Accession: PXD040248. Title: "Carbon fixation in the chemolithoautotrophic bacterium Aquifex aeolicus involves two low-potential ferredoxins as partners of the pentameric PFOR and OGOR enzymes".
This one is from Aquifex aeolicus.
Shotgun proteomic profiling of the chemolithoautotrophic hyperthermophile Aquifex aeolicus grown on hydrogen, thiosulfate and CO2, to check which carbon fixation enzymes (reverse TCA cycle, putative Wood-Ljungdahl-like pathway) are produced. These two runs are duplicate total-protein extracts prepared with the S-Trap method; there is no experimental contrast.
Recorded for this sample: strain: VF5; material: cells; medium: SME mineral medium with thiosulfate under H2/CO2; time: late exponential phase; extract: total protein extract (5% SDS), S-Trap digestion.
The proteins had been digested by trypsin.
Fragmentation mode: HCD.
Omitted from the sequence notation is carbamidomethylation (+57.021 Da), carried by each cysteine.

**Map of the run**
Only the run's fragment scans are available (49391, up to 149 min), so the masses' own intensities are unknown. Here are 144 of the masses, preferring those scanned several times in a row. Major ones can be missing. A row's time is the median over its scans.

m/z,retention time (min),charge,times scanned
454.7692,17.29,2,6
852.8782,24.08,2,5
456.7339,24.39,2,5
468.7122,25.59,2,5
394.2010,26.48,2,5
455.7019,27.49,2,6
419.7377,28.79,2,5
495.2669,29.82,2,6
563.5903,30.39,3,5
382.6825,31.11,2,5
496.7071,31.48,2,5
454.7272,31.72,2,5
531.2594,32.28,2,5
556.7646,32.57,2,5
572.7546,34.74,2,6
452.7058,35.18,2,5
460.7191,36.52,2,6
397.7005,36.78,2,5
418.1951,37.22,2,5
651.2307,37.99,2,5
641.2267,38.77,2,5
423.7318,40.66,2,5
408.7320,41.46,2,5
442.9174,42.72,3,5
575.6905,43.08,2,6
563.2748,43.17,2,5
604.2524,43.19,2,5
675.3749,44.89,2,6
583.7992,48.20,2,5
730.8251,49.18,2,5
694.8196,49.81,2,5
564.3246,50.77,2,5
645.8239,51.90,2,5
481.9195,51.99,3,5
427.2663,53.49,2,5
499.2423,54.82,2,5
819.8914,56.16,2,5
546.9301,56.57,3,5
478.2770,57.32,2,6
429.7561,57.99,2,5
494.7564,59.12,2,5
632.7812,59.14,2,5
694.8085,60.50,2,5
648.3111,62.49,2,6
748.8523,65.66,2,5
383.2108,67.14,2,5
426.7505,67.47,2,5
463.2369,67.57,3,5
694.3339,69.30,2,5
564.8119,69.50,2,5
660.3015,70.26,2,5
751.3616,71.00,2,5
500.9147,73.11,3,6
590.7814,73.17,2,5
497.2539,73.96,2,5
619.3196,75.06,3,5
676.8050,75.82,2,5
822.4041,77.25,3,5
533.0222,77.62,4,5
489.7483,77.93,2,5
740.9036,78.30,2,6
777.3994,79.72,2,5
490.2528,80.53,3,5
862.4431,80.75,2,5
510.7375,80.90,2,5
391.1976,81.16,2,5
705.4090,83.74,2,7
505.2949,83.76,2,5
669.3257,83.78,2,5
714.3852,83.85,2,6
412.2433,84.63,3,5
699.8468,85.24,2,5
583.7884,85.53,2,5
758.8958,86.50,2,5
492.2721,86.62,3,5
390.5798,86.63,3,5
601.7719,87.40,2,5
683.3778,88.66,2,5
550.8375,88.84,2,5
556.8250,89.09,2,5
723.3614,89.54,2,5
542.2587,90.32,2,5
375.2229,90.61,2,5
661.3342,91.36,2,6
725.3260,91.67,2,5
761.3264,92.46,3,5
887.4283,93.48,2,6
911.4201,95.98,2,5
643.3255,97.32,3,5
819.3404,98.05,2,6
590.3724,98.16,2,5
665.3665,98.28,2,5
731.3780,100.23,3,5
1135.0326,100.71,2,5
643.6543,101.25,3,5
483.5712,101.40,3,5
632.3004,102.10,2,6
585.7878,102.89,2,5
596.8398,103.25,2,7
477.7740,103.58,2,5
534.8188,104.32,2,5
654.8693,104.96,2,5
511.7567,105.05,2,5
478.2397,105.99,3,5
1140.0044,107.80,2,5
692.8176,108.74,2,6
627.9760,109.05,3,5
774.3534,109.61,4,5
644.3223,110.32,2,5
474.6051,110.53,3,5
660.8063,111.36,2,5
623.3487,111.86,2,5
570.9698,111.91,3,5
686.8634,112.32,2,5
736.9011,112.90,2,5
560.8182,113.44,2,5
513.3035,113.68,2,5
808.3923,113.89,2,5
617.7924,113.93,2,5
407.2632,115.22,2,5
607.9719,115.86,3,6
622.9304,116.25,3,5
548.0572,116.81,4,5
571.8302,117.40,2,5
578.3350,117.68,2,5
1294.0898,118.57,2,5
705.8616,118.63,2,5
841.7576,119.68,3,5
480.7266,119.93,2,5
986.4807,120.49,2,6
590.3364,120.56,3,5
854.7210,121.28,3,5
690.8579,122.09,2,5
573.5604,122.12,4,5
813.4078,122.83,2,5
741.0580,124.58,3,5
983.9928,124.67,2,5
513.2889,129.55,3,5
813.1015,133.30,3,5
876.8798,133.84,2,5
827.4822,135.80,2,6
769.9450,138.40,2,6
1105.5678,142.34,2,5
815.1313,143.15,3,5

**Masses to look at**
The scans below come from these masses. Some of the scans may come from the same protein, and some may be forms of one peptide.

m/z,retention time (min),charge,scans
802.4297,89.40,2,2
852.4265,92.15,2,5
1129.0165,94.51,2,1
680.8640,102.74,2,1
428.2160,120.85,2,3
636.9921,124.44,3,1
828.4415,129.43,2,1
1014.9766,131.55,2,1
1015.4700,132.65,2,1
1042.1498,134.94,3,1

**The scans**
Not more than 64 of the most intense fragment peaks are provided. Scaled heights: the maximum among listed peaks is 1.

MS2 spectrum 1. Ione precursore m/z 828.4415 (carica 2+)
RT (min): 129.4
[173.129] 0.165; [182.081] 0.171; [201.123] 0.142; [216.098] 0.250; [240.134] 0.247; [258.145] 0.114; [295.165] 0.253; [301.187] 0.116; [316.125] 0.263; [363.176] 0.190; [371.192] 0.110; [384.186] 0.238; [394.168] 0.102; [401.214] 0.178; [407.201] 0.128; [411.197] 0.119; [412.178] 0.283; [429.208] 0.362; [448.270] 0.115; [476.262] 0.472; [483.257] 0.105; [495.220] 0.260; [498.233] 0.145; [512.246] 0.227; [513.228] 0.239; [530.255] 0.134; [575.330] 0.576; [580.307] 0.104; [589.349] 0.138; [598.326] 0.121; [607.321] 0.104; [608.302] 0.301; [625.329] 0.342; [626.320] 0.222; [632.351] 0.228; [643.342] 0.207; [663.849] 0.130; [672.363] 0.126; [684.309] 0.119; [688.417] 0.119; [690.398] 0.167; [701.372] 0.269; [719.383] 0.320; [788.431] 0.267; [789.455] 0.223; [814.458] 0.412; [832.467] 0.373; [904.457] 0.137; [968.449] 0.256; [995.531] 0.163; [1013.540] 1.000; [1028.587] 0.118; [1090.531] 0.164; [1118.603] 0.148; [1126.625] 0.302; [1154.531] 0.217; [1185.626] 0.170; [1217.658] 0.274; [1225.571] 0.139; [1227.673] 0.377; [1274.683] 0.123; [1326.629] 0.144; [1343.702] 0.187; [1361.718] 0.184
ID: GSGNLTLPQHLVGSIY (confidence 99%)
Explained peaks:
| m/z | ion |
|---|---|
| 173.129 | internal-SI-CO |
| 182.081 | y(1) |
| 201.123 | internal-SI |
| 240.134 | internal-GSI-H2O |
| 258.145 | internal-GSI |
| 295.165 | y(2) |
| 316.125 | b(4) |
| 363.176 | internal-PQH |
| 401.214 | a(5) |
| 411.197 | b(5)-H2O |
| 412.178 | b(5)-NH3 |
| 429.208 | b(5) |
| 476.262 | internal-LPQH |
| 512.246 | b(6)-H2O |
| 513.228 | b(6)-NH3 |
| 530.255 | b(6) |
| 575.330 | internal-PQHLV |
| 625.329 | b(7)-H2O |
| 626.320 | b(7)-NH3 |
| 632.351 | internal-PQHLVG |
| 643.342 | b(7) |
| 672.363 | b(14)-H2O^2 |
| 788.431 | y(7) |
| 995.531 | y(9)-H2O |
| 1013.540 | y(9) |
| 1118.603 | b(11) |
| 1126.625 | y(10) |
| 1217.658 | b(12) |
| 1227.673 | y(11) |
| 1274.683 | b(13) |
| 1343.702 | b(14)-H2O |
| 1361.718 | b(14) |
Likely interfering peptide: SAGLTAWGNIADGM(ox)FK/2 at m/z 827.90, with b(3) 216.098, y(9) 968.449, y(10) 1154.531, y(11) 1225.571

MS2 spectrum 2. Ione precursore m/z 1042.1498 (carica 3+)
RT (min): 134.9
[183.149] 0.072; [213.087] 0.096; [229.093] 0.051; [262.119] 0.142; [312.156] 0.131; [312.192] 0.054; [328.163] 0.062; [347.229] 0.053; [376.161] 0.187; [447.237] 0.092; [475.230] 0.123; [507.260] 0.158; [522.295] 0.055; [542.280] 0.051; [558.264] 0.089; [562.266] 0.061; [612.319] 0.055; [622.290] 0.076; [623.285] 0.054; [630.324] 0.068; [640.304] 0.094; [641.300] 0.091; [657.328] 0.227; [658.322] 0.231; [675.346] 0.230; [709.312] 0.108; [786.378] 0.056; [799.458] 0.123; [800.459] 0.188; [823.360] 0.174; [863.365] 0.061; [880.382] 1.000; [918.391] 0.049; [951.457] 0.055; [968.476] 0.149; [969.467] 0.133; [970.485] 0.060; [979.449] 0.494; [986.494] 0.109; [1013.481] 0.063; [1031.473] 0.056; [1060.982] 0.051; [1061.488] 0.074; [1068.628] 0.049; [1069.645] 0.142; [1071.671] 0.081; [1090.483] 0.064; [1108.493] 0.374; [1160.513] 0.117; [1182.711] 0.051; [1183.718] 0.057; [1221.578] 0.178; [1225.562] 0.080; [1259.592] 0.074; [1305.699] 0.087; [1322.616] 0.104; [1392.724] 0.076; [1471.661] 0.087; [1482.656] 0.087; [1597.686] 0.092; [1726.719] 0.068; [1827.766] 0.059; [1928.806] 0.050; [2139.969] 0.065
ID: FNNVSLPDVPLTTEDCTLEVGNSDCSLK (confidence 99%)
Explained peaks:
| m/z | ion |
|---|---|
| 213.087 | internal-PD |
| 229.093 | internal-NN |
| 262.119 | b(2) |
| 312.156 | internal-PDV |
| 312.192 | internal-PLT |
| 328.163 | internal-NNV |
| 347.229 | y(3) |
| 376.161 | b(3) |
| 447.237 | a(4) |
| 475.230 | b(4) |
| 507.260 | y(4) |
| 522.295 | internal-PDVPL |
| 542.280 | internal-PLTTE |
| 562.266 | b(5) |
| 622.290 | y(5) |
| 657.328 | b(6)-H2O |
| 658.322 | b(6)-NH3 |
| 675.346 | b(6) |
| 709.312 | y(6) |
| 823.360 | y(7) |
| 863.365 | y(8)-NH3 |
| 880.382 | y(8) |
| 968.476 | b(9)-H2O |
| 969.467 | b(9)-NH3 |
| 979.449 | y(9) |
| 986.494 | b(9) |
| 1060.982 | y(19)-H2O^2 |
| 1061.488 | y(19)-H2O^2 M+1 |
| 1090.483 | y(10)-H2O |
| 1108.493 | y(10) |
| 1221.578 | y(11) |
| 1225.562 | y(22)^2 |
| 1322.616 | y(12) |
| 1482.656 | y(13) |
| 1597.686 | y(14) |
| 1726.719 | y(15) |
| 1827.766 | y(16) |
| 1928.806 | y(17) |

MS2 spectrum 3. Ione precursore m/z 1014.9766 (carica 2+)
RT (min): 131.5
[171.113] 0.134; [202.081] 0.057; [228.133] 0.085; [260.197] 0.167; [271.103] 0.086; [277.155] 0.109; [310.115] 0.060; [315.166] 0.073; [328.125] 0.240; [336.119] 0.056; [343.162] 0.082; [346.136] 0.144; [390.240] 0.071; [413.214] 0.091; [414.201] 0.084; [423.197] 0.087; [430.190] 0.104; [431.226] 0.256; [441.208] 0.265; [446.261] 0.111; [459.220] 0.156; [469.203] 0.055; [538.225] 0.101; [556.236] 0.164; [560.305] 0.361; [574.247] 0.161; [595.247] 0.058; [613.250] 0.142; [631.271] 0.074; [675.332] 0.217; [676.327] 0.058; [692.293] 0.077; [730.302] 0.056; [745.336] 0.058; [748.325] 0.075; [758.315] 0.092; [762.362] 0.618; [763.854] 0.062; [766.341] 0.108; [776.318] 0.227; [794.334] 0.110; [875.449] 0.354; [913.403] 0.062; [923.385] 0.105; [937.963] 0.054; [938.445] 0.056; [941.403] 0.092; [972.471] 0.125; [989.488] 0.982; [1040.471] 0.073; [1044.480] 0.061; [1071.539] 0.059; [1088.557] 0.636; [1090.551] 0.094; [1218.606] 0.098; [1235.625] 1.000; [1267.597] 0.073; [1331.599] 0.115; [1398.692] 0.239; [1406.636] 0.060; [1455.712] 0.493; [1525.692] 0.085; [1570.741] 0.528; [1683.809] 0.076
ID: SGSGGLDGYFVNLSDNGELK (confidence 99%)
Explained peaks:
| m/z | ion |
|---|---|
| 171.113 | internal-GL |
| 202.081 | internal-GSG |
| 228.133 | internal-NL |
| 260.197 | y(2) |
| 271.103 | b(4)-H2O |
| 315.166 | internal-NLS |
| 328.125 | b(5)-H2O |
| 336.119 | internal-DGY |
| 343.162 | internal-GGLD |
| 346.136 | b(5) |
| 414.201 | internal-NGEL |
| 431.226 | a(6) |
| 441.208 | b(6)-H2O |
| 446.261 | y(4) |
| 459.220 | b(6) |
| 556.236 | b(7)-H2O |
| 560.305 | y(5) |
| 574.247 | b(7) |
| 631.271 | b(8) |
| 675.332 | y(6) |
| 745.336 | y(7)-NH3 |
| 762.362 | y(7) |
| 766.341 | a(9) |
| 776.318 | b(9)-H2O |
| 794.334 | b(9) |
| 875.449 | y(8) |
| 913.403 | a(10) |
| 923.385 | b(10)-H2O |
| 941.403 | b(10) |
| 972.471 | y(9)-NH3 |
| 989.488 | y(9) |
| 1040.471 | b(11) |
| 1071.539 | y(10)-NH3 |
| 1088.557 | y(10) |
| 1218.606 | y(11)-NH3 |
| 1235.625 | y(11) |
| 1267.597 | b(13) |
| 1398.692 | y(12) |
| 1455.712 | y(13) |
| 1570.741 | y(14) |

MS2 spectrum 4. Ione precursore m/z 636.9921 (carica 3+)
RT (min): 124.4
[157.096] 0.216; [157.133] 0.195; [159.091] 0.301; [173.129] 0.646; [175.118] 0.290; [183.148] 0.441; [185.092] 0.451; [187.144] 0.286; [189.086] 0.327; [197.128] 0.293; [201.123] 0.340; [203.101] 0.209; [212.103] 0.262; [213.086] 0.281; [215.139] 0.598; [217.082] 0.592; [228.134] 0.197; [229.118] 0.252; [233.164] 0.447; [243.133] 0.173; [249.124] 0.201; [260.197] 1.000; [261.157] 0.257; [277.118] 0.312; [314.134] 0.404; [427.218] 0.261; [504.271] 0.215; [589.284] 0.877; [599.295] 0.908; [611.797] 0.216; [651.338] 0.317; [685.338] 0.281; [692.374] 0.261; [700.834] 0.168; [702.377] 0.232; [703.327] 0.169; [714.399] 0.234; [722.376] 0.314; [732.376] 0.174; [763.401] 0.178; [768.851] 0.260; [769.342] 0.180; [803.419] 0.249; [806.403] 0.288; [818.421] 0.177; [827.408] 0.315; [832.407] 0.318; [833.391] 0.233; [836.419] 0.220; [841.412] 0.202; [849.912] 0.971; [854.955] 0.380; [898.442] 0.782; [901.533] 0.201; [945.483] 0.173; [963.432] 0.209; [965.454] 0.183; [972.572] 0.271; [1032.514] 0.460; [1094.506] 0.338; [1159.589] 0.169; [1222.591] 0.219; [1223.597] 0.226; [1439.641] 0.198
ID: IPSEIFKEENAFEDIK (confidence 99%)
Explained peaks:
| m/z | ion |
|---|---|
| 183.148 | a(2) |
| 260.197 | y(2) |
| 314.134 | internal-PSE |
| 427.218 | b(4) |
| 504.271 | y(4) |
| 599.295 | y(15)^3 |
| 611.797 | y(10)^2 |
| 651.338 | y(5) |
| 685.338 | y(11)^2 |
| 722.376 | y(6) |
| 806.403 | y(13)^2 |
| 818.421 | y(7)-H2O |
| 836.419 | y(7) |
| 841.412 | y(14)-NH3^2 |
| 849.912 | y(14)^2 |
| 898.442 | y(15)^2 |
| 965.454 | y(8) |
| 1094.506 | y(9) |
| 1222.591 | y(10) |
| 1223.597 | y(10) M+1 |

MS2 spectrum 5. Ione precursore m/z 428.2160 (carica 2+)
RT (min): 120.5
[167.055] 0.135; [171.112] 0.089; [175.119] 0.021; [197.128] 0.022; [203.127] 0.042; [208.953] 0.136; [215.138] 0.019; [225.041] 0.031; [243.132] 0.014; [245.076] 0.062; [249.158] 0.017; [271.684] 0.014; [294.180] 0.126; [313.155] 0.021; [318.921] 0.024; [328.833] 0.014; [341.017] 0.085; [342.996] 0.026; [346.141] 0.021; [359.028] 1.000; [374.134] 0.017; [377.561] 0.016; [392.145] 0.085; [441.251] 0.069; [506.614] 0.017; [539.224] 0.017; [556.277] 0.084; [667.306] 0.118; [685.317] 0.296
ID: GLEDFFK (confidence 98%)
Explained peaks:
| m/z | ion |
|---|---|
| 171.112 | b(2) |
| 294.180 | y(2) |
| 374.134 | internal-EDF-H2O |
| 392.145 | internal-EDF |
| 441.251 | y(3) |
| 556.277 | y(4) |
| 667.306 | y(5)-H2O |
| 685.317 | y(5) |

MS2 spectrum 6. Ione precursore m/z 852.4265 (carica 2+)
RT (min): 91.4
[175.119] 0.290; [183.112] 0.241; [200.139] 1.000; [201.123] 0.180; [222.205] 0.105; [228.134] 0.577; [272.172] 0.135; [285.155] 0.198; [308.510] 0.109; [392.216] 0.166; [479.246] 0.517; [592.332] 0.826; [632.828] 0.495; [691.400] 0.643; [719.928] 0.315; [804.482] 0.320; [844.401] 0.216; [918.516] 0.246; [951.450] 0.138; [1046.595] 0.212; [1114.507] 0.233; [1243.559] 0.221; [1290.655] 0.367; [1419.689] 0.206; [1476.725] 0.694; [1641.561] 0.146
ID: NLGEDEQNIVLSGSTK (confidence 99%)
Explained peaks:
| m/z | ion |
|---|---|
| 183.112 | internal-LS-H2O |
| 200.139 | a(2) |
| 201.123 | internal-LS |
| 228.134 | b(2) |
| 285.155 | b(3) |
| 392.216 | y(4) |
| 479.246 | y(5) |
| 592.332 | y(6) |
| 691.400 | y(7) |
| 804.482 | y(8) |
| 918.516 | y(9) |
| 1046.595 | y(10) |
| 1290.655 | y(12) |
| 1419.689 | y(13) |
| 1476.725 | y(14) |

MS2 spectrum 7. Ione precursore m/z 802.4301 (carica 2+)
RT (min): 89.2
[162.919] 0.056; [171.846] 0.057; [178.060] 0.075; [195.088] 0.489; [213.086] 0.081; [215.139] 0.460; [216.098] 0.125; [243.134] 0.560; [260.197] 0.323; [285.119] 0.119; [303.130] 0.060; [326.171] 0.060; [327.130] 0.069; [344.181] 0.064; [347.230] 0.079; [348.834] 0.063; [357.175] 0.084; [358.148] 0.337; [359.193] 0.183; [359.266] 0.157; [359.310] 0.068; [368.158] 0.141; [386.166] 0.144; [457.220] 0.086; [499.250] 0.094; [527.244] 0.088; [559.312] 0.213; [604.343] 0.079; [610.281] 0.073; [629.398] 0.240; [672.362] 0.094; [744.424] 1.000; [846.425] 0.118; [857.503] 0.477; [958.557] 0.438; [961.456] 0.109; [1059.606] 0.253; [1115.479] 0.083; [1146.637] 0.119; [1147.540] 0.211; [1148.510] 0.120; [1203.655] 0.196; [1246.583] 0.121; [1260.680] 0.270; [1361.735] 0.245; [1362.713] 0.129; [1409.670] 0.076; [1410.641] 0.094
ID: LETGGSTTIN(deam)GNVVIK (confidence 99%)
Explained peaks:
| m/z | ion |
|---|---|
| 215.139 | a(2) |
| 216.098 | internal-TGG |
| 243.134 | b(2) |
| 260.197 | y(2) |
| 303.130 | internal-TGGS |
| 326.171 | b(3)-H2O |
| 344.181 | b(3) |
| 359.266 | y(3) |
| 386.166 | internal-N(deam)GNV |
| 527.244 | b(6)-H2O |
| 629.398 | y(6) |
| 672.362 | y(14)-H2O^2 |
| 744.424 | y(7) |
| 857.503 | y(8) |
| 958.557 | y(9) |
| 1059.606 | y(10) |
| 1146.637 | y(11) |
| 1203.655 | y(12) |
| 1260.680 | y(13) |
| 1361.735 | y(14) |

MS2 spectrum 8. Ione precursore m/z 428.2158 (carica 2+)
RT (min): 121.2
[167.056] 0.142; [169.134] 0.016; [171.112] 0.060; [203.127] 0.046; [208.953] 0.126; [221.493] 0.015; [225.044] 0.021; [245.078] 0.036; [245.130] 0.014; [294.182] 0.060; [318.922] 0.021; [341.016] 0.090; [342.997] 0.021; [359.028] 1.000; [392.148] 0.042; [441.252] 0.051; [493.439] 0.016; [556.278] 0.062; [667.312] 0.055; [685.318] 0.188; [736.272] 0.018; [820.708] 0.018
Same precursor as scan 5. Shared peaks include that scan's b(2), y(2), y(3), y(4) and y(5).
ID: GLEDFFK (confidence 99%)
Explained peaks:
| m/z | ion |
|---|---|
| 171.112 | b(2) |
| 294.182 | y(2) |
| 392.148 | internal-EDF |
| 441.252 | y(3) |
| 556.278 | y(4) |
| 667.312 | y(5)-H2O |
| 685.318 | y(5) |

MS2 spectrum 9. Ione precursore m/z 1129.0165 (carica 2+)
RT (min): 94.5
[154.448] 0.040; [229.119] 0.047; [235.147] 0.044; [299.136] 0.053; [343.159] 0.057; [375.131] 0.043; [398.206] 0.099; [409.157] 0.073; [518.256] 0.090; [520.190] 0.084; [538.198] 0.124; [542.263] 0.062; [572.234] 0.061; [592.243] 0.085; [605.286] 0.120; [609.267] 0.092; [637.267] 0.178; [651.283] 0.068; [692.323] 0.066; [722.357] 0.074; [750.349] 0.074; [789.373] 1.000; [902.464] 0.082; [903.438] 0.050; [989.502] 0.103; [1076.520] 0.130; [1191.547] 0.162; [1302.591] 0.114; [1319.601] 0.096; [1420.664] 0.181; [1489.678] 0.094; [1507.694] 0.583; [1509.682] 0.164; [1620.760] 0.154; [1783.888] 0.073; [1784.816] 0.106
ID: VEGGMYISTQDSSLPSSGNEAK (confidence 99%)
Explained peaks:
| m/z | ion |
|---|---|
| 229.119 | b(2) |
| 343.159 | b(4) |
| 375.131 | internal-EGGM |
| 409.157 | internal-GGMY |
| 518.256 | y(5) |
| 572.234 | internal-PSSGNE |
| 605.286 | y(6) |
| 609.267 | a(6) |
| 637.267 | b(6) |
| 692.323 | y(7) |
| 722.357 | a(7) |
| 750.349 | b(7) |
| 789.373 | y(8) |
| 902.464 | y(9) |
| 989.502 | y(10) |
| 1076.520 | y(11) |
| 1191.547 | y(12) |
| 1302.591 | y(13)-NH3 |
| 1319.601 | y(13) |
| 1420.664 | y(14) |
| 1489.678 | y(15)-H2O |
| 1507.694 | y(15) |
| 1620.760 | y(16) |

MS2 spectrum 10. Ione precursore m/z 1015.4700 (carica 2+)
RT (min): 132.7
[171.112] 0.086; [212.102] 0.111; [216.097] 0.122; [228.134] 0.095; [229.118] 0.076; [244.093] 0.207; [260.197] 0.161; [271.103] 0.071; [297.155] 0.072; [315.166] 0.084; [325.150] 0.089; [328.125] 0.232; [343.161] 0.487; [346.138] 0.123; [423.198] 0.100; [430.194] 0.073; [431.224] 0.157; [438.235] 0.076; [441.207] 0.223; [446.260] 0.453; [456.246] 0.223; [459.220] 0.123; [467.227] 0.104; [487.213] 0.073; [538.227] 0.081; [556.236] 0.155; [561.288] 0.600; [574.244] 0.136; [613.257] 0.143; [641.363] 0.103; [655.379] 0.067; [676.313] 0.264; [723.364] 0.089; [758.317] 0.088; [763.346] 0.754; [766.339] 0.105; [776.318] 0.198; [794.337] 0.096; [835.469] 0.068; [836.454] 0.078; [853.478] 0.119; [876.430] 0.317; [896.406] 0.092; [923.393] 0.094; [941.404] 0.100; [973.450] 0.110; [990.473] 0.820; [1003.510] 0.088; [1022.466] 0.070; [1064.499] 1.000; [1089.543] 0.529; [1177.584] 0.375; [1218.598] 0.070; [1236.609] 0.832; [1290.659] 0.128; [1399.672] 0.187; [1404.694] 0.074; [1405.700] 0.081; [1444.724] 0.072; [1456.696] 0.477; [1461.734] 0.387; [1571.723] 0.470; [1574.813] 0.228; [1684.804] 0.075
Against scan 3, this peptide measures about 0.99 Da heavier. Shared peaks include that scan's b(5), b(6), b(7), b(9), b(10), y(2) and y(4). Moved by the same mass: scan 3's y(5) to 561.288, y(6) to 676.313, y(7) to 763.346, y(8) to 876.430, y(9) to 990.473.
ID: SGSGGLDGYFVNLSDN(deam)GELK (confidence 99%)
Explained peaks:
| m/z | ion |
|---|---|
| 171.112 | internal-GL |
| 228.134 | internal-NL |
| 229.118 | internal-LD |
| 260.197 | y(2) |
| 271.103 | b(4)-H2O |
| 297.155 | internal-NLS-H2O |
| 315.166 | internal-NLS |
| 328.125 | b(5)-H2O |
| 343.161 | internal-GGLD |
| 346.138 | b(5) |
| 430.194 | internal-NLSD |
| 431.224 | a(6) |
| 441.207 | b(6)-H2O |
| 446.260 | y(4) |
| 459.220 | b(6) |
| 467.227 | internal-GYFV |
| 556.236 | b(7)-H2O |
| 561.288 | y(5) |
| 574.244 | b(7) |
| 613.257 | b(8)-H2O |
| 676.313 | y(6) |
| 763.346 | y(7) |
| 766.339 | a(9) |
| 776.318 | b(9)-H2O |
| 794.337 | b(9) |
| 876.430 | y(8) |
| 923.393 | b(10)-H2O |
| 941.404 | b(10) |
| 973.450 | y(9)-NH3 |
| 990.473 | y(9) |
| 1022.466 | b(11)-H2O |
| 1089.543 | y(10) |
| 1218.598 | y(11)-H2O |
| 1236.609 | y(11) |
| 1399.672 | y(12) |
| 1456.696 | y(13) |
| 1571.723 | y(14) |
| 1684.804 | y(15) |

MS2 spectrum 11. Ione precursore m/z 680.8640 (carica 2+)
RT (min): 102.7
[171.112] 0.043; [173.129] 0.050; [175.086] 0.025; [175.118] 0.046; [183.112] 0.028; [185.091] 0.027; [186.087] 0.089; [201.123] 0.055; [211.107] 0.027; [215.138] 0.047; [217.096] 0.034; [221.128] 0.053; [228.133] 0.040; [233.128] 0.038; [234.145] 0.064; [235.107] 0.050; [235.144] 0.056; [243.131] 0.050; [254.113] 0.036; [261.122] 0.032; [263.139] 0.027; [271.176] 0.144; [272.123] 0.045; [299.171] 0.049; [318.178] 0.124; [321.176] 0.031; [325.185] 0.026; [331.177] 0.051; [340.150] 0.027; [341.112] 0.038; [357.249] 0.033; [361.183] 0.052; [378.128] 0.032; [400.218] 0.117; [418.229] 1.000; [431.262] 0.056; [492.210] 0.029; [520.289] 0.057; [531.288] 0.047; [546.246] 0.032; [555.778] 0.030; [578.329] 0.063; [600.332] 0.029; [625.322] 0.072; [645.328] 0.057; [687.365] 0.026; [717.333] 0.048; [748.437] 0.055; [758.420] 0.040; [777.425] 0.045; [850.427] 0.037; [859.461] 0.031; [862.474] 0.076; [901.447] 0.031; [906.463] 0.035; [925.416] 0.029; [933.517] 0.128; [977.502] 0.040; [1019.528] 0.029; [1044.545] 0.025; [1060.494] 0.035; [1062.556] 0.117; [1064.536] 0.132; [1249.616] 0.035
ID: AGGLEANGLFIGNK (confidence 99%)
Explained peaks:
| m/z | ion |
|---|---|
| 186.087 | b(3) |
| 271.176 | a(4) |
| 299.171 | b(4) |
| 318.178 | y(3) |
| 431.262 | y(4) |
| 578.329 | y(5) |
| 748.437 | y(7) |
| 862.474 | y(8) |
| 933.517 | y(9) |
| 1044.545 | y(10)-H2O |
| 1062.556 | y(10) |

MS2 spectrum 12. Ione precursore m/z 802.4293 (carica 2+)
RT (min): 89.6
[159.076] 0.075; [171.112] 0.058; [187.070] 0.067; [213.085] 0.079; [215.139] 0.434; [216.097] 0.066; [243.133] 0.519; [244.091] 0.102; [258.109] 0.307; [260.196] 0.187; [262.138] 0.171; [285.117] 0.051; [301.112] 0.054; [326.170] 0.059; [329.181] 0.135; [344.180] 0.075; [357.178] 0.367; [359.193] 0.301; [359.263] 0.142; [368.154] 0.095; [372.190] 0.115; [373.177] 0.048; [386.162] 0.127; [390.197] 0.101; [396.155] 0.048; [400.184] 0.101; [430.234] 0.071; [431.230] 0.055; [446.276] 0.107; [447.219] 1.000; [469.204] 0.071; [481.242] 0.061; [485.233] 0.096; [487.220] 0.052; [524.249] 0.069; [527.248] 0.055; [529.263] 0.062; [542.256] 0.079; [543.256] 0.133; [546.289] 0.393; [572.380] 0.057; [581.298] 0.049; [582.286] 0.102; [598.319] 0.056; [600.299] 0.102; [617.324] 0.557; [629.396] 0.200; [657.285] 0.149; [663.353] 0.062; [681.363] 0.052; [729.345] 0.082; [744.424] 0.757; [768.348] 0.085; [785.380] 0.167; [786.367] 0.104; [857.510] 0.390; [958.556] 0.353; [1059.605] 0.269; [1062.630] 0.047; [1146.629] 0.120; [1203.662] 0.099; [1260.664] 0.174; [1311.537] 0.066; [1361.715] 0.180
Same precursor as scan 7 and at about the same time. Recurring here: that scan's y(7), y(8), y(9), y(10), y(11), y(12), y(13) and y(14).
ID: LETGGSTTIN(deam)GNVVIK (confidence 99%)
Explained peaks:
| m/z | ion |
|---|---|
| 159.076 | internal-TG |
| 215.139 | a(2) |
| 216.097 | internal-TGG |
| 243.133 | b(2) |
| 260.196 | y(2) |
| 326.170 | b(3)-H2O |
| 344.180 | b(3) |
| 359.263 | y(3) |
| 386.162 | internal-N(deam)GNV |
| 400.184 | internal-IN(deam)GN |
| 527.248 | b(6)-H2O |
| 572.380 | y(5) |
| 629.396 | y(6) |
| 681.363 | y(14)^2 |
| 729.345 | b(8)-H2O |
| 744.424 | y(7) |
| 857.510 | y(8) |
| 958.556 | y(9) |
| 1059.605 | y(10) |
| 1146.629 | y(11) |
| 1203.662 | y(12) |
| 1260.664 | y(13) |
| 1361.715 | y(14) |

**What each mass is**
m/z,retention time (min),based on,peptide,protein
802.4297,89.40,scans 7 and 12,LETGGSTTIN(deam)GNVVIK,aq_1439
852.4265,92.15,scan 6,NLGEDEQNIVLSGSTK,aq_1439
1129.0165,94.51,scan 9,VEGGMYISTQDSSLPSSGNEAK,aq_1439
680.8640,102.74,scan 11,AGGLEANGLFIGNK,aq_1439
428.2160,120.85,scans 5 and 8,GLEDFFK,aq_1439
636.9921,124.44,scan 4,IPSEIFKEENAFEDIK,aq_1439
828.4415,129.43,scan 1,GSGNLTLPQHLVGSIY,aq_1439
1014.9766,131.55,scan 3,SGSGGLDGYFVNLSDNGELK,aq_1439
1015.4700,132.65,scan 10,SGSGGLDGYFVNLSDN(deam)GELK,aq_1439
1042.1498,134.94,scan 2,FNNVSLPDVPLTTEDCTLEVGNSDCSLK,aq_1439

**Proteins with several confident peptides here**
- Scans 1, 2, 3, 4, 5, 6, 7, 8, 9, 10, 11 and 12: 9 peptides of Uncharacterized protein aq_1439 (aq_1439, O67428). These scans cover residues 175-190, 201-228, 298-313, 319-356, 456-475, 480-493, 587-593 and 602-617 of its 617 residues.